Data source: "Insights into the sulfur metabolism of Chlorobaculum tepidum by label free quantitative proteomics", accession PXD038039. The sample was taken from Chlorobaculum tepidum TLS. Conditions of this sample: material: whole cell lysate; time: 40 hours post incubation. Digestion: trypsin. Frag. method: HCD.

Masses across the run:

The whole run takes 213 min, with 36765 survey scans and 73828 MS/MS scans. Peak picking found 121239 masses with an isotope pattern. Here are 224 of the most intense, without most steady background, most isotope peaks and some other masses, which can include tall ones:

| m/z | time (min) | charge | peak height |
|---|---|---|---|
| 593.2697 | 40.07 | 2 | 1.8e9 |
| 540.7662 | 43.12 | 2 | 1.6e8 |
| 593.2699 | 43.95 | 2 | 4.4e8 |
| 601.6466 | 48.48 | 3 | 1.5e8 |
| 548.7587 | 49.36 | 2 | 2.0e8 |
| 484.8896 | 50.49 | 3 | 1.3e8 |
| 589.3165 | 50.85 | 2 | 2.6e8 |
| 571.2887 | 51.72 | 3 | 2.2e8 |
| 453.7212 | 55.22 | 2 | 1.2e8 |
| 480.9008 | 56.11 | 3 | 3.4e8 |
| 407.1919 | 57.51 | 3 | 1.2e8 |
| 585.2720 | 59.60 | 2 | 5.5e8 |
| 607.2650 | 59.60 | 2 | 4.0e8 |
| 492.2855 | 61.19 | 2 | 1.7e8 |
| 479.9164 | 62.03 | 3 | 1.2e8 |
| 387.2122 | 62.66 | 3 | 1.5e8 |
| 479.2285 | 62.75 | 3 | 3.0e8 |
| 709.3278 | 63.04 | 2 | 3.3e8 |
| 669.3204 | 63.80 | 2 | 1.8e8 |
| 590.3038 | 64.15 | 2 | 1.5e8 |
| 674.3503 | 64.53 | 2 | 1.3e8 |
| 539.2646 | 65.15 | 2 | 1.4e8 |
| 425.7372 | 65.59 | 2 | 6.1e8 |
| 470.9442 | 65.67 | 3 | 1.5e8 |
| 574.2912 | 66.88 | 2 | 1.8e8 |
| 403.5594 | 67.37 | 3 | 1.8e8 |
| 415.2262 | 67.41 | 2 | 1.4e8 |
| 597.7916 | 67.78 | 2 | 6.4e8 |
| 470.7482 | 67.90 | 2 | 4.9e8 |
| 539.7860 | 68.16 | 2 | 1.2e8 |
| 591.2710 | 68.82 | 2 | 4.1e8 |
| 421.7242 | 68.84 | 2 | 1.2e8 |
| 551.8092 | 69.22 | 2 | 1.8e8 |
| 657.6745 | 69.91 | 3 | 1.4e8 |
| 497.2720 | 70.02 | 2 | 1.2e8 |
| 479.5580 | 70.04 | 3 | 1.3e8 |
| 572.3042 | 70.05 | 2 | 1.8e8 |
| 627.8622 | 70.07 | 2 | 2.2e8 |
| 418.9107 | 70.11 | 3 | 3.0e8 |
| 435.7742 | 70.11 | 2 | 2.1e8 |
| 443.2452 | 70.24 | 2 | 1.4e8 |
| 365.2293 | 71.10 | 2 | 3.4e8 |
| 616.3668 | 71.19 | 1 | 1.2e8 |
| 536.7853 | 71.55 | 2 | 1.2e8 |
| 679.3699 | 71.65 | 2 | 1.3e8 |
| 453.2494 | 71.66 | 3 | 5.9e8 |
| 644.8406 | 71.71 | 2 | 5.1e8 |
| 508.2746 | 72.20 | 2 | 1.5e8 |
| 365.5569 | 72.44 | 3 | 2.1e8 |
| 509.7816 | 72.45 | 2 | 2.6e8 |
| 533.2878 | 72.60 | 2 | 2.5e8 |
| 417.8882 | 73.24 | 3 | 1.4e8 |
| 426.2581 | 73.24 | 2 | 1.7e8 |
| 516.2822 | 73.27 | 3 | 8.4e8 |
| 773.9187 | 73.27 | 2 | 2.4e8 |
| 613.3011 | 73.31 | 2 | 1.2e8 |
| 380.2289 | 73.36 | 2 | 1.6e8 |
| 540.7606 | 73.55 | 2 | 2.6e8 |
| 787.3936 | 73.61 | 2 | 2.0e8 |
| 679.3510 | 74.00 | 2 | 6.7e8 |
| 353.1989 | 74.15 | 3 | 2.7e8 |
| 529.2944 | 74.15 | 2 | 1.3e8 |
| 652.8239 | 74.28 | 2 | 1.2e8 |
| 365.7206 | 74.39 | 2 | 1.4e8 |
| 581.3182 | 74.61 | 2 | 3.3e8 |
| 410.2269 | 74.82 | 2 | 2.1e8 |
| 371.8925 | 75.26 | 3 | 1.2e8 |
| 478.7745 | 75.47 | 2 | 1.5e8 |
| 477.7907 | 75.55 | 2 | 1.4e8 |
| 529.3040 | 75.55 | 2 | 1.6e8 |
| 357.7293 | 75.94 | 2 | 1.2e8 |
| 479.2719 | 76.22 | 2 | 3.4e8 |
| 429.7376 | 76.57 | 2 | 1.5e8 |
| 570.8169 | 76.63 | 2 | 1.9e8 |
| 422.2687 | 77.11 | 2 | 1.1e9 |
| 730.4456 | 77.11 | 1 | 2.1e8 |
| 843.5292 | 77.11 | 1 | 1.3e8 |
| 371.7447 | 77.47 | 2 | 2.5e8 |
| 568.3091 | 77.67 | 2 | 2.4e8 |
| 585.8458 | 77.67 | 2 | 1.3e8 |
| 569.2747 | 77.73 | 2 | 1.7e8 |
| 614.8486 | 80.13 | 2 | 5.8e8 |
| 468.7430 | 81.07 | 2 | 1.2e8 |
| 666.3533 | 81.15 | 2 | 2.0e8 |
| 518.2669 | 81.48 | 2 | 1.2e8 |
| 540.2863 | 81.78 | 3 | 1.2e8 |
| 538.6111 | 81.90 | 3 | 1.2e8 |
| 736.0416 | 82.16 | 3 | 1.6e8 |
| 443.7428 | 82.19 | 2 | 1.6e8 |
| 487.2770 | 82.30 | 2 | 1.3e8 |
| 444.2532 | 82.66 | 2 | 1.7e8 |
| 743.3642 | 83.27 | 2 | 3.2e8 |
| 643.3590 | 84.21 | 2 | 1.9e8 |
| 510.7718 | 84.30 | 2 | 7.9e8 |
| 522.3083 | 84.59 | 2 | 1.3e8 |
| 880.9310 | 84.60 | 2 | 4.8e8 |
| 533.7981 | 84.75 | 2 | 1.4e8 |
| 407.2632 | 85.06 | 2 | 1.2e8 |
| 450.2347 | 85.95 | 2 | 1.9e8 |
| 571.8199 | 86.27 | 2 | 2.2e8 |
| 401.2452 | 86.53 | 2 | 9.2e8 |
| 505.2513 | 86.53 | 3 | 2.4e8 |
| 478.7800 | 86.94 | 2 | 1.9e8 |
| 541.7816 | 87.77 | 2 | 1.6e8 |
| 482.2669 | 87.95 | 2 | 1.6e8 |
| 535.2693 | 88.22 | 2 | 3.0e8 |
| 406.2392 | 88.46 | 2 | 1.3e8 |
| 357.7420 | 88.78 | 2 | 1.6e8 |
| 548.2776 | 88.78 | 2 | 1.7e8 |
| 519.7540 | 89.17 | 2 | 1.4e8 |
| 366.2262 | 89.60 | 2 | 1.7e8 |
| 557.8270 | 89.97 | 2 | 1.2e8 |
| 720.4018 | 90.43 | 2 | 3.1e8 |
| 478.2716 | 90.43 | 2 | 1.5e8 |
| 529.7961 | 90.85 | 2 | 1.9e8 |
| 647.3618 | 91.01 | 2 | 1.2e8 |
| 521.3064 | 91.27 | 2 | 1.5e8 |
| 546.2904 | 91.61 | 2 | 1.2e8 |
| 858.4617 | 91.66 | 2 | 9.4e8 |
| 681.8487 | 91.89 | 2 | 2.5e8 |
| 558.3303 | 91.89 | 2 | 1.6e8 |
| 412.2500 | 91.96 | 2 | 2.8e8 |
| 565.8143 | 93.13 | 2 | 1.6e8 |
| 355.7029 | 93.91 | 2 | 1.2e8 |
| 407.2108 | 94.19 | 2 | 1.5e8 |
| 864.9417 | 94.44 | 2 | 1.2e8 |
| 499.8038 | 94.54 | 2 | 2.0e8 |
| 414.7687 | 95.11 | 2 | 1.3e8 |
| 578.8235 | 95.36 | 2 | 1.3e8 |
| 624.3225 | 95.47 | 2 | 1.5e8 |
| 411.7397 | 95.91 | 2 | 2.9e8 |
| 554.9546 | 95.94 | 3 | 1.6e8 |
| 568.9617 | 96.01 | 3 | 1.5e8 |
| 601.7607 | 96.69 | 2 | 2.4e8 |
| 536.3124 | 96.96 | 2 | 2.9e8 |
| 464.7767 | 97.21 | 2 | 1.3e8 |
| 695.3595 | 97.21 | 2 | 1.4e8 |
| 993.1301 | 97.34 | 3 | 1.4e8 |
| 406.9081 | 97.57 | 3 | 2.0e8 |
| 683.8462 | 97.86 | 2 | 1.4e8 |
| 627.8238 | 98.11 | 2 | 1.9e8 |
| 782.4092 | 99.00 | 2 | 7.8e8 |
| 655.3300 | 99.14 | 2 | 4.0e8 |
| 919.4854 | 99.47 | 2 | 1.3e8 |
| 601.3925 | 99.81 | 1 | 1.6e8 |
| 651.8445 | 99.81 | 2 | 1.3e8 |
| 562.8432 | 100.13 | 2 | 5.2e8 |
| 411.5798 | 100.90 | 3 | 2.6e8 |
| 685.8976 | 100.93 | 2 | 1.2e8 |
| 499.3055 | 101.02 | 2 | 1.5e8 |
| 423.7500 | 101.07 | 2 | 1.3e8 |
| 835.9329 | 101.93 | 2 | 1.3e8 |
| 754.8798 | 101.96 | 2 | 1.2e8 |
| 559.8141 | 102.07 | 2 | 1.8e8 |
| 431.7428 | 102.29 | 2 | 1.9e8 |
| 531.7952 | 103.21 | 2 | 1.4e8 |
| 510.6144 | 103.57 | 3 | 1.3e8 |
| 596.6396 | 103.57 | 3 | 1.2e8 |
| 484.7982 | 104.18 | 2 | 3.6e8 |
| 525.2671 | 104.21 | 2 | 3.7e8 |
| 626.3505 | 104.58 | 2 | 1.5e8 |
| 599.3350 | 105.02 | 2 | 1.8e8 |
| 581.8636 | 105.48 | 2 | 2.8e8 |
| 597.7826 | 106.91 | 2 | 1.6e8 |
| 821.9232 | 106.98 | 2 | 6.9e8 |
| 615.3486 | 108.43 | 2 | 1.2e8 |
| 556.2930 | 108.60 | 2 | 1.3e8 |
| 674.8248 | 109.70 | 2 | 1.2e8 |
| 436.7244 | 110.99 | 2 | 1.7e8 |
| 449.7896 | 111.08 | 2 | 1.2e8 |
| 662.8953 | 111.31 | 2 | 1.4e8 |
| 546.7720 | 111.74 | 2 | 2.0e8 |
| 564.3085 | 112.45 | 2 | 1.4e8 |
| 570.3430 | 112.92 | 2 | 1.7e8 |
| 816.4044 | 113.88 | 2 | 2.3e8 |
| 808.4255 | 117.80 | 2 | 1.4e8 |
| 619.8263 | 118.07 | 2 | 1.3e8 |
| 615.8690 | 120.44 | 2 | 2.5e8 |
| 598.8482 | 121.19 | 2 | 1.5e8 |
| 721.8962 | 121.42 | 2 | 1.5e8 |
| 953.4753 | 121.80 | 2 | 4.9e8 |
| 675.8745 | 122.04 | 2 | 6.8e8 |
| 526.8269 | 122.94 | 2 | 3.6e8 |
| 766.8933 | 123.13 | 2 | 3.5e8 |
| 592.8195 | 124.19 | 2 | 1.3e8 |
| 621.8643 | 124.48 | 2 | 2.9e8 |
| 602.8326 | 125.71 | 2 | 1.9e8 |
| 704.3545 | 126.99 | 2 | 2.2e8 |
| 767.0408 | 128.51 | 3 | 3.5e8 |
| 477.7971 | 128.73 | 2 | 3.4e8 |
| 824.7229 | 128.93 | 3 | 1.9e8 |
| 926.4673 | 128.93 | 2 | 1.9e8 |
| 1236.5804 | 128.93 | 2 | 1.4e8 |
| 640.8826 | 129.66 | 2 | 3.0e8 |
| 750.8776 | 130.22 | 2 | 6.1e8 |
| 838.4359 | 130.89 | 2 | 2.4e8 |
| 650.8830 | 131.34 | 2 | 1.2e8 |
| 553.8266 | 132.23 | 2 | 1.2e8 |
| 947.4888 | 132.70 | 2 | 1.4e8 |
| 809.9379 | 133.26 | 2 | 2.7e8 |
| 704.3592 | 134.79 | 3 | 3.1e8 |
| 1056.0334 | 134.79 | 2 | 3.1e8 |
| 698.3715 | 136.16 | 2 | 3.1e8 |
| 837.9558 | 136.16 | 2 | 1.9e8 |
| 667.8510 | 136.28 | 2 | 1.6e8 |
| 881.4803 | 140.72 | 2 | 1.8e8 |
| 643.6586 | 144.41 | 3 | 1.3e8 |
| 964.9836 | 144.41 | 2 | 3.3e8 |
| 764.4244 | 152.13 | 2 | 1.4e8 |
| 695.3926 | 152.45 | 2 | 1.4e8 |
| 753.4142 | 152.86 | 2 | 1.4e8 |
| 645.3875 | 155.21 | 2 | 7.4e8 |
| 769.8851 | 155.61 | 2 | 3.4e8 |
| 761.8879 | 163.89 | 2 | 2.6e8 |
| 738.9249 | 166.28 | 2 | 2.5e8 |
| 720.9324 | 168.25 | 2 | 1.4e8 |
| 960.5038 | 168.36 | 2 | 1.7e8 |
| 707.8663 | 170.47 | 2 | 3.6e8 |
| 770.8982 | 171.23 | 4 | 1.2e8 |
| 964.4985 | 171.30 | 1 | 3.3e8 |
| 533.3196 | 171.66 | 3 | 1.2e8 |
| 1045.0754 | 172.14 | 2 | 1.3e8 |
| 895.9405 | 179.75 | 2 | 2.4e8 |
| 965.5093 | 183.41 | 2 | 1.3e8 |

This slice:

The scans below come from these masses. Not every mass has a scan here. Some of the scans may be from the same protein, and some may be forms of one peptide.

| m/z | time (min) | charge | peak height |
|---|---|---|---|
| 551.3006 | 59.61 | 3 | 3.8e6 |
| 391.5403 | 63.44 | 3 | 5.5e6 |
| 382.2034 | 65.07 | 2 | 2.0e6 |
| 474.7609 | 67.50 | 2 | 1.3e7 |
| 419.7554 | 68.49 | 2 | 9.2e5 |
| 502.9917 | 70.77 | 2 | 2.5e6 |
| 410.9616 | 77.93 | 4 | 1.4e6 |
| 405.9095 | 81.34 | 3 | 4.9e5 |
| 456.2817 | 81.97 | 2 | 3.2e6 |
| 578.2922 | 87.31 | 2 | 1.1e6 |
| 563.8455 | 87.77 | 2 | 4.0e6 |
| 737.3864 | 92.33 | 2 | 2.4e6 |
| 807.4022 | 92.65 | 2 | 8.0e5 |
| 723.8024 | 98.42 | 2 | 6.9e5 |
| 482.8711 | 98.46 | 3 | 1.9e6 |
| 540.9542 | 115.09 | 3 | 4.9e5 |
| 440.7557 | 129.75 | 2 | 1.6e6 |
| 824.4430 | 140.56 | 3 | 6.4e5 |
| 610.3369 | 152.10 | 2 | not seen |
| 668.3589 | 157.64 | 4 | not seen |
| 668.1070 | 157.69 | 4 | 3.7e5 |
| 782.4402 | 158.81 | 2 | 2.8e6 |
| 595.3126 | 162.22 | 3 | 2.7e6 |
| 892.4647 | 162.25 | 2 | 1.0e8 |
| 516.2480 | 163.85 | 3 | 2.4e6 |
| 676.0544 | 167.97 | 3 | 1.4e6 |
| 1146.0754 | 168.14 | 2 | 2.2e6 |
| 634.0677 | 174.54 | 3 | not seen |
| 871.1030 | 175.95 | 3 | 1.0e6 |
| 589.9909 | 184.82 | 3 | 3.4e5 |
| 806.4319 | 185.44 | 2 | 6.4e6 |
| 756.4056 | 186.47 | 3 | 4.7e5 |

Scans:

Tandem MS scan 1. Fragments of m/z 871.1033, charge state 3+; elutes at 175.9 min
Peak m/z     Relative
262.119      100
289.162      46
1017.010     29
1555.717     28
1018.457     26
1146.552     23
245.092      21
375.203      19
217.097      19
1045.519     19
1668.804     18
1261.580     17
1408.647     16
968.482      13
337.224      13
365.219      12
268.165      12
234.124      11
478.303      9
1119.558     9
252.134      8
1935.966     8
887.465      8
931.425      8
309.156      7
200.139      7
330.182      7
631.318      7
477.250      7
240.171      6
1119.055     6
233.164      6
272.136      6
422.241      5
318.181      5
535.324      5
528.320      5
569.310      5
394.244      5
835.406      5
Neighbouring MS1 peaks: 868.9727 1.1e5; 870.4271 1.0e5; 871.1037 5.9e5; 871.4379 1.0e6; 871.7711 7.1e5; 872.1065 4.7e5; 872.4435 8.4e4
Rank 1: FNLFGPPGIIFFDKSGNEQVDNR
Confidence: 0.99
From: Thiol:disulfide interchange protein DsbD (dsbD, Q8KDH5)
Fragment ions: 234.124 (a2) | 245.092 (b2-NH3) | 252.134 (y4^2+) | 262.119 (b2) | 268.165 (internal-PGI) | 272.136 (y2-NH3) | 289.162 (y2) | 309.156 (internal-GPPG) | 318.181 (internal-LFG) | 365.219 (internal-PPGI) | 375.203 (b3) | 478.303 (internal-PPGII) | 528.320 (internal-PGIIF) | 631.318 (y5) | 931.425 (y8) | 968.482 (y17^2+) | 1017.010 (y18^2+) | 1018.457 (y9) | 1045.519 (y19^2+) | 1119.055 (y20^2+) | 1119.558 (y20^2+ M+1) | 1146.552 (y10) | 1261.580 (y11) | 1408.647 (y12) | 1555.717 (y13) | 1668.804 (y14) | 1935.966 (y17)

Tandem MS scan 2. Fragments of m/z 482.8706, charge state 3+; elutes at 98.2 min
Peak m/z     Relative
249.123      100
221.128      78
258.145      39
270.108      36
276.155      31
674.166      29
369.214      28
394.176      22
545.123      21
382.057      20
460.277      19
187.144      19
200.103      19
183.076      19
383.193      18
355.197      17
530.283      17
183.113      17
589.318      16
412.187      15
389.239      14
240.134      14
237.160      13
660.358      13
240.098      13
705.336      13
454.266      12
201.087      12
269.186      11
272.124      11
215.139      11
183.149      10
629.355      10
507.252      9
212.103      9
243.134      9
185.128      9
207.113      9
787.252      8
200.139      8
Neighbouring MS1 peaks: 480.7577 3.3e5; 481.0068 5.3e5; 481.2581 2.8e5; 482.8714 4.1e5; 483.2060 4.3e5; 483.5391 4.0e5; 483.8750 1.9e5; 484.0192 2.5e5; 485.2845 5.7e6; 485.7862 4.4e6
Rank 1: AQEYELAEAIEK and an iron(III) ion in place of three protons (+52.911 Da), position not fixed by the fragments
Confidence: 0.90
From: Large ribosomal subunit protein uL1 (rplA, Q8KG18)
Fragment ions: 183.076 (b2-NH3) | 200.103 (b2) | 258.145 (y2-H2O) | 272.124 (internal-AEA) | 276.155 (y2) | 382.057 (b3) | 389.239 (y3) | 460.277 (y4) | 545.123 (b4) | 589.318 (y5) | 660.358 (y6) | 674.166 (b5) | 787.252 (b6)

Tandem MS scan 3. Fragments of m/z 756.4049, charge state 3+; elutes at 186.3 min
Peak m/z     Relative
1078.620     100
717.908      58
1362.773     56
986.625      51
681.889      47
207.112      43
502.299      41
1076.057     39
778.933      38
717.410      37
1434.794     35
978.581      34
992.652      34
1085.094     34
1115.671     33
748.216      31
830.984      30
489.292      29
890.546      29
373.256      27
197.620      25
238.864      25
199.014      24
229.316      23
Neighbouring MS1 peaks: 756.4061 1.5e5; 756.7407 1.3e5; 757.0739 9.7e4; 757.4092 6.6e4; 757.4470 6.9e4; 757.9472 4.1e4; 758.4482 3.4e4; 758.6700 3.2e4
Rank 1: VSFDSANLAGNITSFIKEVVR
Confidence: 0.90
From: Large ribosomal subunit protein uL1 (rplA, Q8KG18)
Fragment ions: 373.256 (y3) | 489.292 (y8^2+) | 502.299 (y4) | 681.889 (y12^2+) | 717.410 (y13^2+) | 717.908 (y13^2+ M+1) | 890.546 (y7) | 1076.057 (y20-NH3^2+) | 1078.620 (y9) | 1362.773 (y12)

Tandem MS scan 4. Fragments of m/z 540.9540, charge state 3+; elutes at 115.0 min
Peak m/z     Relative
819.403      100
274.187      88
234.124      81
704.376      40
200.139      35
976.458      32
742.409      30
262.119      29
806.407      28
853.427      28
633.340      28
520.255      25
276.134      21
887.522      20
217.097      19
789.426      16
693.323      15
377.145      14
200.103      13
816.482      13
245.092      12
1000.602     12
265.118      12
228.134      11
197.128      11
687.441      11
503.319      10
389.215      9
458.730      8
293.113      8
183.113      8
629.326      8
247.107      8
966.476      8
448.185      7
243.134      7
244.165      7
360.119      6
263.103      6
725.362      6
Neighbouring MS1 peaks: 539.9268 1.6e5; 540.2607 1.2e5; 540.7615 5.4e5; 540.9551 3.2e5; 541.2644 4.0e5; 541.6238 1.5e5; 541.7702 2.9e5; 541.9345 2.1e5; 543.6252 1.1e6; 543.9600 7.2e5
Rank 1: AQEYELAEAIEKVK
Confidence: 0.90
From: Large ribosomal subunit protein uL1 (rplA, Q8KG18)
Fragment ions: 200.103 (b2) | 503.319 (y4) | 687.441 (y6) | 816.482 (y7) | 887.522 (y8) | 1000.602 (y9)
Likely interfering peptide: NFDALMDVR/2 at m/z 540.76, with 262.119 (b2) | 274.187 (y2) | 377.145 (b3) | 389.215 (y3) | 448.185 (b4) | 520.255 (y4) | 633.340 (y5) | 704.376 (y6) | 819.403 (y7) | 966.476 (y8)

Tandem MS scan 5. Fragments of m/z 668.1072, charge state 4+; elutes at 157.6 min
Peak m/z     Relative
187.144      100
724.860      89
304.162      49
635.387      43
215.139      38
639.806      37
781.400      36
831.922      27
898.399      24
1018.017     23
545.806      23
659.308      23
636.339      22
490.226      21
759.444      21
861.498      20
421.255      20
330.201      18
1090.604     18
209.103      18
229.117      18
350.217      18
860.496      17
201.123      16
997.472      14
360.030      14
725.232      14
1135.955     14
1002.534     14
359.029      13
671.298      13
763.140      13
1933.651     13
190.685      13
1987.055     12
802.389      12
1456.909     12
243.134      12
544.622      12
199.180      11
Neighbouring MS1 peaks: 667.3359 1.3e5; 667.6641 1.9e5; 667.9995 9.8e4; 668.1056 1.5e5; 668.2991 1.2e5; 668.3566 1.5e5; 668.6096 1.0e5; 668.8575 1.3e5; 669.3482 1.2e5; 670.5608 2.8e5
Rank 1: TLVLHAPQFTLIGTYVPRGDGEER
Confidence: 0.90
From: AP (Apurinic or apyrimidinic) endonuclease, xth family (xth, Q8KAM0)
Fragment ions: 187.144 (a2) | 209.103 (internal-HA) | 215.139 (b2) | 304.162 (y2) | 350.217 (internal-VLH) | 421.255 (internal-VLHA) | 490.226 (y4) | 545.806 (b10-H2O^2+) | 635.387 (b6) | 639.806 (y11^2+) | 659.308 (y12-H2O^2+) | 724.860 (y13^2+) | 781.400 (y14^2+) | 831.922 (y15^2+) | 860.496 (b8) | 898.399 (y8-NH3) | 997.472 (y9-NH3) | 1018.017 (y18^2+) | 1090.604 (b20^2+)

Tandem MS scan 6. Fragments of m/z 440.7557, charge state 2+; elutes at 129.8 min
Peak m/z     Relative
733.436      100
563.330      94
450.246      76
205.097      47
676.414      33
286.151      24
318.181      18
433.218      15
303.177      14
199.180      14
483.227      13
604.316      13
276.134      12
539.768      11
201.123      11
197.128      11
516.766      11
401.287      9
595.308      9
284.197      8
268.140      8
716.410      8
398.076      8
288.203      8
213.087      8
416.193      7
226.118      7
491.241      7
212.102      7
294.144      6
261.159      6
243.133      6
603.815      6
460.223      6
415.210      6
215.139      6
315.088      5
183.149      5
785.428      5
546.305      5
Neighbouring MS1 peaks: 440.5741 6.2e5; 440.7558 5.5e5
Rank 1: FGLLFQR
Confidence: 0.99
From: HemX protein, putative (CT1425, H2VFK3)
Fragment ions: 205.097 (b2) | 261.159 (internal-LF) | 276.134 (internal-FQ) | 284.197 (internal-GLL) | 286.151 (y2-NH3) | 303.177 (y2) | 318.181 (b3) | 433.218 (y3-NH3) | 450.246 (y3) | 546.305 (y4-NH3) | 563.330 (y4) | 676.414 (y5) | 716.410 (y6-NH3) | 733.436 (y6)

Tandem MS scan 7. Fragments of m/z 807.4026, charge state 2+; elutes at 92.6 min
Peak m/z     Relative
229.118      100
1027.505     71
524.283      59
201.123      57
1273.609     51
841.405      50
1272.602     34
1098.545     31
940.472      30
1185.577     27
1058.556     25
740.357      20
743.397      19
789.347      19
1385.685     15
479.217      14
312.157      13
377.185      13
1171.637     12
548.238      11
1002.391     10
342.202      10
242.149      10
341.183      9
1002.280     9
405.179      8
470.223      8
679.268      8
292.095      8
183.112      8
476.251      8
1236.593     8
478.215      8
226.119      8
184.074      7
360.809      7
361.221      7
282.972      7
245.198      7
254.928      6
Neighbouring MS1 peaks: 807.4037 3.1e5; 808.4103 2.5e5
Rank 1: VELSSASVTTDYSVR
Confidence: 0.99
From: Multidrug resistance protein, AcrA/AcrE family (CT1288, Q8KCW9)
Fragment ions: 201.123 (a2) | 229.118 (b2) | 342.202 (b3) | 361.221 (y3) | 524.283 (y4) | 740.357 (y6) | 841.405 (y7) | 940.472 (y8) | 1027.505 (y9) | 1098.545 (y10) | 1185.577 (y11) | 1272.602 (y12) | 1273.609 (y12 M+1) | 1385.685 (y13)

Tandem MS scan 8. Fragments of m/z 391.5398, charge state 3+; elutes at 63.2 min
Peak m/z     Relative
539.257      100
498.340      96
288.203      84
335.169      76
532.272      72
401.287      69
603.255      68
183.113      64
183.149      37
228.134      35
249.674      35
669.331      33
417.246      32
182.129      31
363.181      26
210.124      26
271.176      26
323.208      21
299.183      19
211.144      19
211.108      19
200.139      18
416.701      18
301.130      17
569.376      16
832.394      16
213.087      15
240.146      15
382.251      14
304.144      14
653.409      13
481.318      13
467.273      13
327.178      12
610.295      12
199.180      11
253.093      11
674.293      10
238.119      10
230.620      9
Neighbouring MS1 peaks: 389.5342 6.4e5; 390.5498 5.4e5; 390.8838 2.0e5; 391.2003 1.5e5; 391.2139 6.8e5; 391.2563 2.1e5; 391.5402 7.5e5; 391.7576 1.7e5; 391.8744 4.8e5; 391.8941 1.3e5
Rank 1: QVIYHDELR
Confidence: 0.99
From: Thiol:disulfide interchange protein DsbD (dsbD, Q8KDH5)
Fragment ions: 200.139 (a2) | 210.124 (b2-H2O) | 211.108 (b2-NH3) | 228.134 (b2) | 271.176 (y2-NH3) | 288.203 (y2) | 323.208 (b3-H2O) | 335.169 (y5^2+) | 416.701 (y6^2+) | 417.246 (y3) | 532.272 (y4) | 669.331 (y5) | 832.394 (y6)
Likely interfering peptide: RM(ox)SPDAPIIR/3 at m/z 391.21, with 304.144 (b2) | 401.287 (y3) | 498.340 (y4) | 569.376 (y5) | 603.255 (b5) | 674.293 (b6)

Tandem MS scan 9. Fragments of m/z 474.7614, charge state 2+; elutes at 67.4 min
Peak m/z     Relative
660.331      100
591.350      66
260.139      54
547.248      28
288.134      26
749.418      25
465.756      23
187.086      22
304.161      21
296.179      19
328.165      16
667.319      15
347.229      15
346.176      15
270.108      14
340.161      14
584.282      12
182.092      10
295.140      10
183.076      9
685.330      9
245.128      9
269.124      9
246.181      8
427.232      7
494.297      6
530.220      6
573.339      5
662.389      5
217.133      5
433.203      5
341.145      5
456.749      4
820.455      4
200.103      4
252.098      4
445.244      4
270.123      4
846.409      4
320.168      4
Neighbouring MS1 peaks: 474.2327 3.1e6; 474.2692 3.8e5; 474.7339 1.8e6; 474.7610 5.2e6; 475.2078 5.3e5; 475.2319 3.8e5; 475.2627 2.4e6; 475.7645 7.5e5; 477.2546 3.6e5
Rank 1: QASAPFTVK
Confidence: 0.99
From: Thiol:disulfide interchange protein DsbD (dsbD, Q8KDH5)
Fragment ions: 182.092 (b2-H2O) | 183.076 (b2-NH3) | 200.103 (b2) | 217.133 (internal-PF-CO) | 245.128 (internal-PF) | 246.181 (y2) | 269.124 (b3-H2O) | 270.108 (b3-NH3) | 296.179 (y5^2+) | 328.165 (internal-PFT-H2O) | 340.161 (b4-H2O) | 341.145 (b4-NH3) | 346.176 (internal-PFT) | 347.229 (y3) | 445.244 (internal-PFTV) | 465.756 (p-H2O^2+) | 494.297 (y4) | 573.339 (y5-H2O) | 584.282 (b6-H2O) | 591.350 (y5) | 662.389 (y6) | 685.330 (b7-H2O) | 749.418 (y7) | 820.455 (y8)
Likely interfering peptide: TWLNEER/2 at m/z 474.23, with 288.134 (b2) | 304.161 (y2) | 433.203 (y3) | 547.248 (y4) | 660.331 (y5) | 846.409 (y6)

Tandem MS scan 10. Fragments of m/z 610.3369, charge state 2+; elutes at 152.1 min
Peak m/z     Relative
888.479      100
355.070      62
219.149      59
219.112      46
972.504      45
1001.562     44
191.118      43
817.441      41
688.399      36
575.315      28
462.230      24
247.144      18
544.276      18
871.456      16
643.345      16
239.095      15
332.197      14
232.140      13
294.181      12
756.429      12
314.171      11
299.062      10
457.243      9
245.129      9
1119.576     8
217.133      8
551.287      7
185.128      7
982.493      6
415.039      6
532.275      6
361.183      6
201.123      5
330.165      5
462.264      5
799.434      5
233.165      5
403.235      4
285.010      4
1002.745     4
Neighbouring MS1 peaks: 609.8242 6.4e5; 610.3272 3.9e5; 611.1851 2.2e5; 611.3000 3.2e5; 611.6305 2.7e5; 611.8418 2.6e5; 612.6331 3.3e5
Rank 1: AFIAELLTEGR
Confidence: 0.99
From: AP (Apurinic or apyrimidinic) endonuclease, xth family (xth, Q8KAM0)
Fragment ions: 185.128 (internal-IA) | 191.118 (a2) | 219.112 (b2) | 232.140 (y2) | 314.171 (internal-IAE) | 332.197 (b3) | 361.183 (y3) | 403.235 (b4) | 462.230 (y4) | 532.275 (b5) | 575.315 (y5) | 688.399 (y6) | 799.434 (y7-H2O) | 817.441 (y7) | 871.456 (y8-NH3) | 888.479 (y8) | 1001.562 (y9)
Likely interfering peptide: VFTDIVSYFK/2 at m/z 609.82, with 247.144 (b2) | 294.181 (y2) | 457.243 (y3) | 544.276 (y4) | 643.345 (y5) | 756.429 (y6) | 972.504 (y8) | 1119.576 (y9)

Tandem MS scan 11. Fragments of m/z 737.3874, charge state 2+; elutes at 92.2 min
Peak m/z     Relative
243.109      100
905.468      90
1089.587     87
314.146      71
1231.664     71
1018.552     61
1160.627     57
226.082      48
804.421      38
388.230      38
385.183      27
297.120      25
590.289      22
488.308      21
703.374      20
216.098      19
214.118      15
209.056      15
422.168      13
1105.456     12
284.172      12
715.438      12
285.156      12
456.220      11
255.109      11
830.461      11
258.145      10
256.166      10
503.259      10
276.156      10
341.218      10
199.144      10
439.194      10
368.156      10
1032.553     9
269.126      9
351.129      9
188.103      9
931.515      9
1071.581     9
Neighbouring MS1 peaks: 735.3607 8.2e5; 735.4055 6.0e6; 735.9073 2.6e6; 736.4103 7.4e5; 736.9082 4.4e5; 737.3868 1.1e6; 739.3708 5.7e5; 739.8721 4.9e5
Rank 1: NQAAALTTLSDVNR
Confidence: 0.99
From: Multidrug resistance protein, AcrA/AcrE family (CT1288, Q8KCW9)
Fragment ions: 214.118 (internal-VN) | 226.082 (b2-NH3) | 243.109 (b2) | 256.166 (internal-AAL) | 297.120 (b3-NH3) | 314.146 (b3) | 368.156 (b4-NH3) | 385.183 (b4) | 388.230 (y3) | 439.194 (b5-NH3) | 456.220 (b5) | 503.259 (y4) | 590.289 (y5) | 703.374 (y6) | 804.421 (y7) | 905.468 (y8) | 1018.552 (y9) | 1071.581 (y10-H2O) | 1089.587 (y10) | 1160.627 (y11) | 1231.664 (y12)

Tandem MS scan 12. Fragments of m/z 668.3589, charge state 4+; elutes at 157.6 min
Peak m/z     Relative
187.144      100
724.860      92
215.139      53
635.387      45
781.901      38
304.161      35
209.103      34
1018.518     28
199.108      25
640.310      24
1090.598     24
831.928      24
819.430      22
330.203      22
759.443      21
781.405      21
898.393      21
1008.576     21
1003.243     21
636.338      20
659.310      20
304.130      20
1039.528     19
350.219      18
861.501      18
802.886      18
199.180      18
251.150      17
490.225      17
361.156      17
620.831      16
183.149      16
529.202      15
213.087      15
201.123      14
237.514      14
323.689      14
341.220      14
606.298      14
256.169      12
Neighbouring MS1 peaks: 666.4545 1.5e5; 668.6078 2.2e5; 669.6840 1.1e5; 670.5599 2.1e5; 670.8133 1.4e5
Rank 1: TLVLHAPQFTLIGTYVPRGDGEER at M+1
Confidence: 0.90
From: AP (Apurinic or apyrimidinic) endonuclease, xth family (xth, Q8KAM0)
Fragment ions: 187.144 (a2) | 209.103 (internal-HA) | 215.139 (b2) | 251.150 (internal-LH) | 304.161 (y2) | 350.219 (internal-VLH) | 490.225 (y4) | 635.387 (b6) | 659.310 (y12-H2O^2+) | 724.860 (y13^2+) | 781.405 (y14^2+) | 781.901 (y14^2+ M+1) | 831.928 (y15^2+) | 898.393 (y8-NH3) | 1090.598 (b20^2+)

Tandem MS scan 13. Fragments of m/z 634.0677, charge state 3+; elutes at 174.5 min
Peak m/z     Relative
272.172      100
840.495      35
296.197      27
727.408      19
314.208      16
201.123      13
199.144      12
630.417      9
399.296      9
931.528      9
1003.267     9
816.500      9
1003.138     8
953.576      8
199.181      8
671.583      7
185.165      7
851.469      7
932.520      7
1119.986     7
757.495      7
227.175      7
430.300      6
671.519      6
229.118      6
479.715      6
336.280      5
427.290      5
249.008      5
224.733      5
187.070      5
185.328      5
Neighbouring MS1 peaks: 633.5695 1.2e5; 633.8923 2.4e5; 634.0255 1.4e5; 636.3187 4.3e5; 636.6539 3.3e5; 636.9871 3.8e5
Rank 1: unassigned
Some peaks fit a peptide that may have been co-isolated: LSLILNIIDPR/2 at m/z 633.89, with 201.123 (b2) | 272.172 (y2) | 314.208 (b3) | 427.290 (b4) | 727.408 (y6) | 840.495 (y7) | 953.576 (y8)

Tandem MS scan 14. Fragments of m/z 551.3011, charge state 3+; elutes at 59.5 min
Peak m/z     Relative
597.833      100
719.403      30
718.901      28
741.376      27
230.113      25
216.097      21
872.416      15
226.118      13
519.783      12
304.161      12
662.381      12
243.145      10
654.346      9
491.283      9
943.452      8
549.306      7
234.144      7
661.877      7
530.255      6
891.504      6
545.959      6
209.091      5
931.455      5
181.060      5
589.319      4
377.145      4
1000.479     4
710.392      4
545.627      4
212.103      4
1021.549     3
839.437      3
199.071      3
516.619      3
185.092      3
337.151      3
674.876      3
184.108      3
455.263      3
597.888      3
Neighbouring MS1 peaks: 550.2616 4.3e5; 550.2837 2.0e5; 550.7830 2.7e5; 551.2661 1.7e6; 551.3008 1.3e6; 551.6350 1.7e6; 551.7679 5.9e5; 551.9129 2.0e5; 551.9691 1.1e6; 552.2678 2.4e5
Rank 1: SQNKPGAIGLRPEER
Confidence: 0.90
From: AP (Apurinic or apyrimidinic) endonuclease, xth family (xth, Q8KAM0)
Fragment ions: 199.071 (b2-NH3) | 216.097 (b2) | 226.118 (internal-PGA) | 243.145 (internal-NK) | 304.161 (y2) | 530.255 (y4) | 545.627 (p-NH3^3+) | 545.959 (p-NH3^3+ M+1) | 549.306 (y10^2+) | 589.319 (y11-NH3^2+) | 597.833 (y11^2+) | 661.877 (y12^2+) | 710.392 (y13-NH3^2+) | 718.901 (y13^2+) | 719.403 (y13^2+ M+1) | 839.437 (y7-NH3)

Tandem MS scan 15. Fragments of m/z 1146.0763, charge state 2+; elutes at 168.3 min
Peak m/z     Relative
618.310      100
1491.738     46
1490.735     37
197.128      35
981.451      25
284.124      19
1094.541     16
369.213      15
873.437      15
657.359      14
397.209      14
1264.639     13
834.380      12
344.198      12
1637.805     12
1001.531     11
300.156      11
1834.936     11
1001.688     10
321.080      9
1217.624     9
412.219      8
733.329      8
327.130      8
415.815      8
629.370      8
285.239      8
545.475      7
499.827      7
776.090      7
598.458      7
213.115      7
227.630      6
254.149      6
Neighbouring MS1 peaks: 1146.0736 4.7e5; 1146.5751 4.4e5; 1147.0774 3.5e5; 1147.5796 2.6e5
Rank 1: ASLGEPVFPEGILFTDPSTGEK
Confidence: 0.90
From: Thiol:disulfide interchange protein DsbD (dsbD, Q8KDH5)
Fragment ions: 197.128 (internal-PV) | 254.149 (b3-H2O) | 284.124 (internal-GEP) | 300.156 (internal-LGE) | 344.198 (internal-PVF) | 397.209 (internal-LGEP) | 618.310 (y6) | 657.359 (internal-PEGILF) | 733.329 (y7) | 834.380 (y8) | 981.451 (y9) | 1094.541 (y10) | 1264.639 (y12) | 1490.735 (y14) | 1491.738 (y14 M+1) | 1637.805 (y15)

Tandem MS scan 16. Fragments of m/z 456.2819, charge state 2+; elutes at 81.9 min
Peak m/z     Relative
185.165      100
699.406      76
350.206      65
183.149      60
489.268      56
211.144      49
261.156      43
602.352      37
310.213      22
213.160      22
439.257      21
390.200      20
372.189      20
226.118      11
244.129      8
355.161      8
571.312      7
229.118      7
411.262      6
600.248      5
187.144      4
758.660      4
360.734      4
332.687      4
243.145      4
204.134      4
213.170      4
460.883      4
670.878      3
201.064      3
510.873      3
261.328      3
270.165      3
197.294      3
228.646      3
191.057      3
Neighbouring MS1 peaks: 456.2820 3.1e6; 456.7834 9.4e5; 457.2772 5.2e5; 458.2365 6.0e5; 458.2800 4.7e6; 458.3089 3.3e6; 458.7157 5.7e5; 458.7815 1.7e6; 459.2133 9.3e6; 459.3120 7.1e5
Rank 1: LVPLVENK
Confidence: 0.99
From: Multidrug resistance protein, AcrA/AcrE family (CT1288, Q8KCW9)
Fragment ions: 183.149 (internal-PL-CO) | 185.165 (a2) | 211.144 (internal-PL) | 213.160 (b2) | 229.118 (internal-VE) | 243.145 (y2-H2O) | 244.129 (y2-NH3) | 261.156 (y2) | 310.213 (b3) | 350.206 (y6^2+) | 372.189 (y3-H2O) | 390.200 (y3) | 439.257 (internal-PLVE) | 489.268 (y4) | 602.352 (y5) | 699.406 (y6)

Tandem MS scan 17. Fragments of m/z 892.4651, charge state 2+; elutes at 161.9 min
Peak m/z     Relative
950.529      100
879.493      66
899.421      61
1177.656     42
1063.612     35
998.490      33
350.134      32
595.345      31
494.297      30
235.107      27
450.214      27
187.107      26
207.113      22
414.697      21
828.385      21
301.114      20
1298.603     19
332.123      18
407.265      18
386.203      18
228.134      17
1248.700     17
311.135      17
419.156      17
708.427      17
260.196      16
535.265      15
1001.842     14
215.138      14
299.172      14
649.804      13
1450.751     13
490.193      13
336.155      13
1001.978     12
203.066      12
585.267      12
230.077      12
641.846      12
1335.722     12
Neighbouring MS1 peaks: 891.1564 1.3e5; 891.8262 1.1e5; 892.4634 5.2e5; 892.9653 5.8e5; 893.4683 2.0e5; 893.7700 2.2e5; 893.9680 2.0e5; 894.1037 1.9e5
Against scan 3, this peptide measures about 483.28 Da lighter. Shifted by that mass: scan 3's y7 to 407.265 (y3 here), y9 to 595.345 (y5 here), y12 to 879.493 (y8 here).
Rank 1: VSFDSANLAGNITSFIK
Confidence: 0.99
From: Large ribosomal subunit protein uL1 (rplA, Q8KG18)
Fragment ions: 187.107 (b2) | 203.066 (internal-DS) | 207.113 (internal-SF-CO) | 215.138 (internal-IT) | 228.134 (internal-NL) | 235.107 (internal-SF) | 260.196 (y2) | 299.172 (internal-ANL) | 332.123 (internal-SFD-H2O) | 336.155 (internal-TSF) | 350.134 (internal-SFD) | 386.203 (internal-SANL) | 407.265 (y3) | 494.297 (y4) | 595.345 (y5) | 708.427 (y6) | 879.493 (y8) | 950.529 (y9) | 1063.612 (y10) | 1177.656 (y11) | 1248.700 (y12) | 1335.722 (y13) | 1450.751 (y14)

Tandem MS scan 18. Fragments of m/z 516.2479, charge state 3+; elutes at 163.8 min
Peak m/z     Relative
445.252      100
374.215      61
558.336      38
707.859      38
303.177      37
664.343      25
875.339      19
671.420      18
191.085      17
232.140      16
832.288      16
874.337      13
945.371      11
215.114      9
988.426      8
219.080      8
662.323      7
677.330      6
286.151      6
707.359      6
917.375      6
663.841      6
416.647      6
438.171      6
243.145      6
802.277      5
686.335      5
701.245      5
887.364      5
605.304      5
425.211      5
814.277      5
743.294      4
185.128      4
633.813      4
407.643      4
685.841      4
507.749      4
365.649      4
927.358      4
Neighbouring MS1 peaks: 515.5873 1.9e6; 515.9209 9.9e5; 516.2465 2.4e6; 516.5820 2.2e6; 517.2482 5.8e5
Rank 1: no confident match

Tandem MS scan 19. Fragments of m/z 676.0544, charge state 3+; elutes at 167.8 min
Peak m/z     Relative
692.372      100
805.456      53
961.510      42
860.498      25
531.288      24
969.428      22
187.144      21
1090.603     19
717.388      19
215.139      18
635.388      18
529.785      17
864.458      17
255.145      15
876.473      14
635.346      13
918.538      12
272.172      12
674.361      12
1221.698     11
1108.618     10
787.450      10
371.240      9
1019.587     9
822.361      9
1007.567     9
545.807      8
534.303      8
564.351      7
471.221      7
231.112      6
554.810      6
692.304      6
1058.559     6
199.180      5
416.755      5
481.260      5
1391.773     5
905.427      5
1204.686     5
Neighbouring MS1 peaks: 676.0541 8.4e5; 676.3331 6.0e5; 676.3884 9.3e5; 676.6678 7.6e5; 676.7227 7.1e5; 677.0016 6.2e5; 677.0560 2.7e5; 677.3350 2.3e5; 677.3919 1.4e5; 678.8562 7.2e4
Relative to scan 5, this peptide measures about 643.26 Da lighter. Shared peaks include scan 5's b2, b6 and b8.
Rank 1: TLVLHAPQFTLIGTYVPR
Confidence: 0.99
From: AP (Apurinic or apyrimidinic) endonuclease, xth family (xth, Q8KAM0)
Fragment ions: 187.144 (a2) | 215.139 (b2) | 255.145 (y2-NH3) | 272.172 (y2) | 371.240 (y3) | 534.303 (y4) | 545.807 (b10-H2O^2+) | 554.810 (b10^2+) | 564.351 (b5) | 635.346 (y5) | 635.388 (b6) | 674.361 (y6-H2O) | 692.372 (y6) | 787.450 (y7-H2O) | 805.456 (y7) | 860.498 (b8) | 918.538 (y8) | 1007.567 (b9) | 1019.587 (y9) | 1090.603 (b10-H2O) | 1108.618 (b10) | 1221.698 (b11) | 1391.773 (y12)
Likely interfering peptide: FM(ox)LHYNFPPFSVGEIGR/3 at m/z 676.33, with 531.288 (y5) | 717.388 (y7) | 822.361 (b6) | 864.458 (y8) | 961.510 (y9) | 969.428 (b7) | 1058.559 (y10)

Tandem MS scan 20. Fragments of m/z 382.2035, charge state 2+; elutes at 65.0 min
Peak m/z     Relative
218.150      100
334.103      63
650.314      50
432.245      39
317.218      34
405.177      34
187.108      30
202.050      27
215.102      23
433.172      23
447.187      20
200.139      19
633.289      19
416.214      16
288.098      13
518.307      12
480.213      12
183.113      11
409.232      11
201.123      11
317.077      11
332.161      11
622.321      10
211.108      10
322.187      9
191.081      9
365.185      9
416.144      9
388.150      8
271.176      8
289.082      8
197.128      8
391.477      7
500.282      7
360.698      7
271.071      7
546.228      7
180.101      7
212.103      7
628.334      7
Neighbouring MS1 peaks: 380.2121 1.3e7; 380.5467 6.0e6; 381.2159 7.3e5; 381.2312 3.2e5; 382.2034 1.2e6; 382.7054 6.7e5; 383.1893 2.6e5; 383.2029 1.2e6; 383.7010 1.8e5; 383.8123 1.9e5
Rank 1: VTMDVAK
Confidence: 0.90
From: Large ribosomal subunit protein uL1 (rplA, Q8KG18)
Fragment ions: 183.113 (b2-H2O) | 200.139 (y2-H2O) | 201.123 (b2) | 218.150 (y2) | 317.218 (y3) | 332.161 (b3) | 432.245 (y4) | 447.187 (b4)

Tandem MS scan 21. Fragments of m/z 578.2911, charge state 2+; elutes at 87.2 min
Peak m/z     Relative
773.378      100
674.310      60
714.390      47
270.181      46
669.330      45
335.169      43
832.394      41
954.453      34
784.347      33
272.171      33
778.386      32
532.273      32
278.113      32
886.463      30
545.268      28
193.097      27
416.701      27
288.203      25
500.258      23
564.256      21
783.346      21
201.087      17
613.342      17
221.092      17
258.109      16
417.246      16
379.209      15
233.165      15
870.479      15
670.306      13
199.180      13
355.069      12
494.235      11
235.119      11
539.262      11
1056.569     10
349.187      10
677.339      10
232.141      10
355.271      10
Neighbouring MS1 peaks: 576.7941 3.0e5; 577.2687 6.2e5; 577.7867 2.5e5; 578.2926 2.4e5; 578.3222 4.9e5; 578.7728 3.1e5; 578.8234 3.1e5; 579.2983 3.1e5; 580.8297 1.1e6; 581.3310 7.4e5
Relative to scan 8, this peptide measures about 17.03 Da lighter. The peaks in common include scan 8's y2, y3, y4, y5, y5^2+, y6 and y6^2+.
Rank 1: (pyro)-QVIYHDELR
Confidence: 0.99
From: Thiol:disulfide interchange protein DsbD (dsbD, Q8KDH5)
Fragment ions: 193.097 (b2-H2O) | 288.203 (y2) | 335.169 (y5^2+) | 416.701 (y6^2+) | 417.246 (y3) | 532.273 (y4) | 669.330 (y5) | 832.394 (y6)
Likely interfering peptide: VGLIVESGEPR/2 at m/z 578.32, with 270.181 (b3) | 272.171 (y2) | 545.268 (y5) | 674.310 (y6) | 773.378 (y7) | 886.463 (y8) | 1056.569 (y10)

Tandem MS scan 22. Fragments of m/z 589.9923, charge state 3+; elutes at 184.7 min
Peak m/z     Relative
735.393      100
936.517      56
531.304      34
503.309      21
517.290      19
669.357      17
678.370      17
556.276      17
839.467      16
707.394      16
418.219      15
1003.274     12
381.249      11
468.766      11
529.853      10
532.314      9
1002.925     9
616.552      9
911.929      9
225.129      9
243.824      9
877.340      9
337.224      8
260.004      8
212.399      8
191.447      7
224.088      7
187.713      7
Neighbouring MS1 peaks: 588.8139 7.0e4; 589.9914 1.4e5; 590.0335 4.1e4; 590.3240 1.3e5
Rank 1: RFNLFGPPGIIFFDK
Confidence: 0.99
From: Thiol:disulfide interchange protein DsbD (dsbD, Q8KDH5)
Fragment ions: 381.249 (internal-PGII) | 418.219 (b3) | 468.766 (y8^2+) | 503.309 (a4) | 517.290 (y9^2+) | 531.304 (b4) | 556.276 (y4) | 669.357 (y5) | 678.370 (b5) | 707.394 (a6) | 735.393 (b6) | 839.467 (y7) | 936.517 (y8)

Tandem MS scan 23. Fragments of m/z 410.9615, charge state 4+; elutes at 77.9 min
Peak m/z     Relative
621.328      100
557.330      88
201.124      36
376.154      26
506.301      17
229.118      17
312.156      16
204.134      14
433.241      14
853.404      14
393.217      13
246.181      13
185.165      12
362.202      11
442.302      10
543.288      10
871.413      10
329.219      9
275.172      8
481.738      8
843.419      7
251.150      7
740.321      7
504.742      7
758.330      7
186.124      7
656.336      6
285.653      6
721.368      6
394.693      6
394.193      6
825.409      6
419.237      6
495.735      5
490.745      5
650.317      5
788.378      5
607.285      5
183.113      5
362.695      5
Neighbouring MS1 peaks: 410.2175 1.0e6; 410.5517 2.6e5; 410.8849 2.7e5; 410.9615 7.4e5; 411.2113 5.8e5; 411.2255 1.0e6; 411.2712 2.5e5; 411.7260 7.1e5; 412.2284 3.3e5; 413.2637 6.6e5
Rank 1: TVEDLDRELHASAGK
Confidence: 0.99
From: Thiol:disulfide interchange protein DsbD (dsbD, Q8KDH5)
Fragment ions: 183.113 (b2-H2O) | 186.124 (y2-H2O) | 201.124 (b2) | 204.134 (y2) | 275.172 (y3) | 285.653 (y6^2+) | 312.156 (b3-H2O) | 362.202 (y4) | 433.241 (y5) | 656.336 (y12^2+)

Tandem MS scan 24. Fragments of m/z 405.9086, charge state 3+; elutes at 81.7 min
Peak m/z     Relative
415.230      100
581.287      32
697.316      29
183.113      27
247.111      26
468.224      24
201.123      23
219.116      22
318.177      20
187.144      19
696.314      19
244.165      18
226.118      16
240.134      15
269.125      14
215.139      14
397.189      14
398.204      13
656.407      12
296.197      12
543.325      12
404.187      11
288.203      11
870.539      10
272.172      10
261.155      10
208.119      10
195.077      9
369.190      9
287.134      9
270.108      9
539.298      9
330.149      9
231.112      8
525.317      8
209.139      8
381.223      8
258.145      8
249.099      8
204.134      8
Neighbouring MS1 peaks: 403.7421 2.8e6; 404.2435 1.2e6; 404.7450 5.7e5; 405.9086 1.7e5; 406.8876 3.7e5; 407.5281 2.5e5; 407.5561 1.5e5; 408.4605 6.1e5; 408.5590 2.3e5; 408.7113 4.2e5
Rank 1: VM(ox)VTLLKPGNK
Confidence: 0.99
From: Multidrug resistance protein, AcrA/AcrE family (CT1288, Q8KCW9)
Fragment ions: 183.113 (b2-CH4SO) | 208.119 (y4^2+) | 219.116 (a2) | 247.111 (b2) | 261.155 (y2) | 269.125 (internal-PGN) | 318.177 (y3) | 398.204 (y4-NH3) | 415.230 (y4) | 543.325 (y5) | 656.407 (y6) | 870.539 (y8)

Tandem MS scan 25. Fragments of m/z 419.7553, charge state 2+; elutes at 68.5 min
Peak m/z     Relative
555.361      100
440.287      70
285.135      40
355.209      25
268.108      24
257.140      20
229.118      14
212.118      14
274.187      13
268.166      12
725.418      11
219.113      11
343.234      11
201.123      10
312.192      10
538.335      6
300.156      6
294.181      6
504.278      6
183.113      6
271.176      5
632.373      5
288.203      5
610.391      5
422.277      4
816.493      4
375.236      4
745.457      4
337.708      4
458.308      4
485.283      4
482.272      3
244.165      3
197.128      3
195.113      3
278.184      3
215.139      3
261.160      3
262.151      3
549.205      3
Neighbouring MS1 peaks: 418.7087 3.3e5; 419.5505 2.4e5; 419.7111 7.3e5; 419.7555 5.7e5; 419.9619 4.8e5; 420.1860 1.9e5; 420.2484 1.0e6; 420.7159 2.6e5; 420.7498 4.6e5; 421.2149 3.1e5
Rank 1: IDAVPPVK
Confidence: 0.99
From: Multidrug resistance protein, AcrA/AcrE family (CT1288, Q8KCW9)
Fragment ions: 201.123 (a2) | 229.118 (b2) | 268.166 (internal-AVP) | 294.181 (internal-VPP) | 300.156 (b3) | 343.234 (y3) | 422.277 (y4-H2O) | 440.287 (y4) | 610.391 (y6) | 725.418 (y7)

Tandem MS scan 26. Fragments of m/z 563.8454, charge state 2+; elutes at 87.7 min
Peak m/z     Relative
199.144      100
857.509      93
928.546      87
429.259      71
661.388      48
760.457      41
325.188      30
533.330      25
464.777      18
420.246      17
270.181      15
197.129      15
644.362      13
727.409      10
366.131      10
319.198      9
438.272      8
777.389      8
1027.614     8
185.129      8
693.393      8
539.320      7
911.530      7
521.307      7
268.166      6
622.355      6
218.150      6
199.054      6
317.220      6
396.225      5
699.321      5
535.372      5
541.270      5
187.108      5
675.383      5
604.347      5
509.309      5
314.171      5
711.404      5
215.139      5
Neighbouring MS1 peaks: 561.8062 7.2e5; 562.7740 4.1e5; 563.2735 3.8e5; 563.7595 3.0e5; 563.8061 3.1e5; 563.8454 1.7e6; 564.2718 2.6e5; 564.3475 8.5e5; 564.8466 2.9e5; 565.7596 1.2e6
Rank 1: VVAPVQLTTAK
Confidence: 0.99
From: Multidrug resistance protein, AcrA/AcrE family (CT1288, Q8KCW9)
Fragment ions: 197.129 (internal-PV) | 199.144 (b2) | 215.139 (internal-LT) | 218.150 (y2) | 268.166 (internal-VAP) | 270.181 (b3) | 319.198 (y3) | 325.188 (internal-PVQ) | 396.225 (internal-APVQ) | 420.246 (y4) | 429.259 (y8^2+) | 438.272 (internal-PVQL) | 464.777 (y9^2+) | 533.330 (y5) | 539.320 (internal-PVQLT) | 644.362 (y6-NH3) | 661.388 (y6) | 760.457 (y7) | 857.509 (y8) | 928.546 (y9) | 1027.614 (y10)

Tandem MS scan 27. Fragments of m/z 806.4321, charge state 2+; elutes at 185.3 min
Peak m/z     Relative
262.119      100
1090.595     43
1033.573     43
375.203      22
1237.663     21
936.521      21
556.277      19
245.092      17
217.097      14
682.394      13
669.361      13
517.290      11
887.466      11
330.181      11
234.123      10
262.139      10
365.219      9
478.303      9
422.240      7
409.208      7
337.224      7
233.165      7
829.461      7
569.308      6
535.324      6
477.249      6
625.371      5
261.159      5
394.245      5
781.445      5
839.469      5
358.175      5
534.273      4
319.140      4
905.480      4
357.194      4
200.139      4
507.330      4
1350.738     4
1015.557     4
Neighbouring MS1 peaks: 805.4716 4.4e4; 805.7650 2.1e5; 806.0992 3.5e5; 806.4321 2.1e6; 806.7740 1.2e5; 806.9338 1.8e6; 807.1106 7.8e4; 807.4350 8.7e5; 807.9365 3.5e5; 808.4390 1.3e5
Compared with scan 22, this peptide measures about 156.11 Da lighter. Recurring here: scan 22's y4, y5, y7, y8 and y9^2+. Moved by the same mass: that scan's b3 to 262.119 (b2 here), b4 to 375.203 (b3 here).
Rank 1: FNLFGPPGIIFFDK
Confidence: 0.99
From: Thiol:disulfide interchange protein DsbD (dsbD, Q8KDH5)
Fragment ions: 233.165 (internal-LF-CO) | 234.123 (a2) | 245.092 (b2-NH3) | 261.159 (internal-LF) | 262.119 (b2) | 262.139 (y2) | 357.194 (b3-H2O) | 358.175 (b3-NH3) | 365.219 (internal-PPGI) | 375.203 (b3) | 409.208 (y3) | 478.303 (internal-PPGII) | 517.290 (y9^2+) | 556.277 (y4) | 625.371 (internal-PPGIIF) | 669.361 (y5) | 839.469 (y7) | 936.521 (y8) | 1015.557 (y9-H2O) | 1033.573 (y9) | 1090.595 (y10) | 1237.663 (y11) | 1350.738 (b12)

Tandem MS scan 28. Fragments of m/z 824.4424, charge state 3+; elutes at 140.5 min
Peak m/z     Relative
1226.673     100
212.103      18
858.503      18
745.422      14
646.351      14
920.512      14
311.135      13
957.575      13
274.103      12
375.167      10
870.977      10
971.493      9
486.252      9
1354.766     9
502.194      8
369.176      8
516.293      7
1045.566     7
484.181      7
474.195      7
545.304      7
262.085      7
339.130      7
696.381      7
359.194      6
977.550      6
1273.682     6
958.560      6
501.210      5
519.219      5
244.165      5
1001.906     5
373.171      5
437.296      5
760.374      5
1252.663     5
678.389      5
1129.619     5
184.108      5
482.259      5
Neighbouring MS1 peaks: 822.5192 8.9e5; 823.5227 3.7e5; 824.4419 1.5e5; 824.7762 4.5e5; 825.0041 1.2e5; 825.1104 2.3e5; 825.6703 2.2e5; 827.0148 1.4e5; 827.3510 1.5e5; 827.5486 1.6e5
Rank 1: SGPNYIVSEGLKPGDVIVTAGIER
Confidence: 0.90
From: Multidrug resistance protein, AcrA/AcrE family (CT1288, Q8KCW9)
Fragment ions: 184.108 (internal-PN-CO) | 212.103 (internal-PN) | 274.103 (internal-SEG) | 339.130 (b4-NH3) | 369.176 (internal-PGDV) | 373.171 (internal-VSEG) | 375.167 (internal-PNY) | 482.259 (internal-PGDVI) | 501.210 (b5-H2O) | 502.194 (b5-NH3) | 519.219 (b5) | 545.304 (y5) | 646.351 (y6) | 745.422 (y7) | 858.503 (y8) | 870.977 (y17^2+) | 920.512 (y18^2+) | 957.575 (y9) | 1129.619 (y11) | 1226.673 (y12) | 1354.766 (y13)

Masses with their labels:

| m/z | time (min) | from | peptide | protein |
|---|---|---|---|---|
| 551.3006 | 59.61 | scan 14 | SQNKPGAIGLRPEER | xth |
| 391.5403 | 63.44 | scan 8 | QVIYHDELR | dsbD |
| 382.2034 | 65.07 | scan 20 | VTMDVAK | rplA |
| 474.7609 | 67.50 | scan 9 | QASAPFTVK | dsbD |
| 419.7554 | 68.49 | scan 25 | IDAVPPVK | Multidrug resistance protein, AcrA/AcrE family (Q8KCW9) |
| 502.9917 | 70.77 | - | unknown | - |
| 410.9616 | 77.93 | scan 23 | TVEDLDRELHASAGK | dsbD |
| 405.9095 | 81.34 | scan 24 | VM(ox)VTLLKPGNK | Multidrug resistance protein, AcrA/AcrE family (Q8KCW9) |
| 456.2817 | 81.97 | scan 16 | LVPLVENK | Multidrug resistance protein, AcrA/AcrE family (Q8KCW9) |
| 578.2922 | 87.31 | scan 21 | (pyro)-QVIYHDELR | dsbD |
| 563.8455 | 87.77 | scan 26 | VVAPVQLTTAK | Multidrug resistance protein, AcrA/AcrE family (Q8KCW9) |
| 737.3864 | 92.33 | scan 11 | NQAAALTTLSDVNR | Multidrug resistance protein, AcrA/AcrE family (Q8KCW9) |
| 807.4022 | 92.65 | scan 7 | VELSSASVTTDYSVR | Multidrug resistance protein, AcrA/AcrE family (Q8KCW9) |
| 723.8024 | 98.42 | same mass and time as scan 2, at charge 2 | AQEYELAEAIEK and an iron(III) ion in place of three protons (+52.911 Da), position not fixed by the fragments | rplA |
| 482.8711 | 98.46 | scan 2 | AQEYELAEAIEK plus an iron(III) ion in place of three protons (+52.911 Da), site not determined | rplA |
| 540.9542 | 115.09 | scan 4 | AQEYELAEAIEKVK | rplA |
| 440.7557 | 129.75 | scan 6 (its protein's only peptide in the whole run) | FGLLFQR | HemX protein, putative (H2VFK3) (rests on one peptide) |
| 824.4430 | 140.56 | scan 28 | SGPNYIVSEGLKPGDVIVTAGIER | Multidrug resistance protein, AcrA/AcrE family (Q8KCW9) |
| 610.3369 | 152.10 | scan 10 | AFIAELLTEGR | xth |
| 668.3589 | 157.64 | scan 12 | TLVLHAPQFTLIGTYVPRGDGEER at M+1 | xth |
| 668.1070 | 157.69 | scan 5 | TLVLHAPQFTLIGTYVPRGDGEER | xth |
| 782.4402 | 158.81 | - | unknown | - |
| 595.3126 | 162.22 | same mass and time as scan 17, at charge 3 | VSFDSANLAGNITSFIK | rplA |
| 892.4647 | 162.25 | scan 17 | VSFDSANLAGNITSFIK | rplA |
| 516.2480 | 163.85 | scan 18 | unknown | - |
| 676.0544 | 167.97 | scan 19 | TLVLHAPQFTLIGTYVPR | xth |
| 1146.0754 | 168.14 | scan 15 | ASLGEPVFPEGILFTDPSTGEK | dsbD |
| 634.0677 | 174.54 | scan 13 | unknown | - |
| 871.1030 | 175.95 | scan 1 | FNLFGPPGIIFFDKSGNEQVDNR | dsbD |
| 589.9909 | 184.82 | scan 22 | RFNLFGPPGIIFFDK | dsbD |
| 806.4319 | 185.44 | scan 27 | FNLFGPPGIIFFDK | dsbD |
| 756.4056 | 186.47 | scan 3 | VSFDSANLAGNITSFIKEVVR | rplA |

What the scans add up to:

- Scans 1, 8, 9, 15, 21, 22, 23 and 27: 7 peptides of Thiol:disulfide interchange protein DsbD (dsbD, Q8KDH5). These scans cover residues 59-89, 96-104, 498-512 and 567-590 of its 607 residues.
- Scans 2, 3, 4, 17 and 20: 5 peptides of Large ribosomal subunit protein uL1 (rplA, Q8KG18). These scans cover residues 18-31, 145-151 and 178-198 of its 231 residues.
- Scans 5, 10, 12, 14 and 19: 4 peptides of AP (Apurinic or apyrimidinic) endonuclease, xth family (xth, Q8KAM0). These scans cover residues 93-116, 129-139 and 159-173 of its 253 residues.
- Scans 7, 11, 16, 24, 25, 26 and 28: 7 peptides of Multidrug resistance protein, AcrA/AcrE family (CT1288, Q8KCW9). These scans cover residues 48-62, 132-150, 201-214, 242-249, 323-333 and 345-368 of its 396 residues.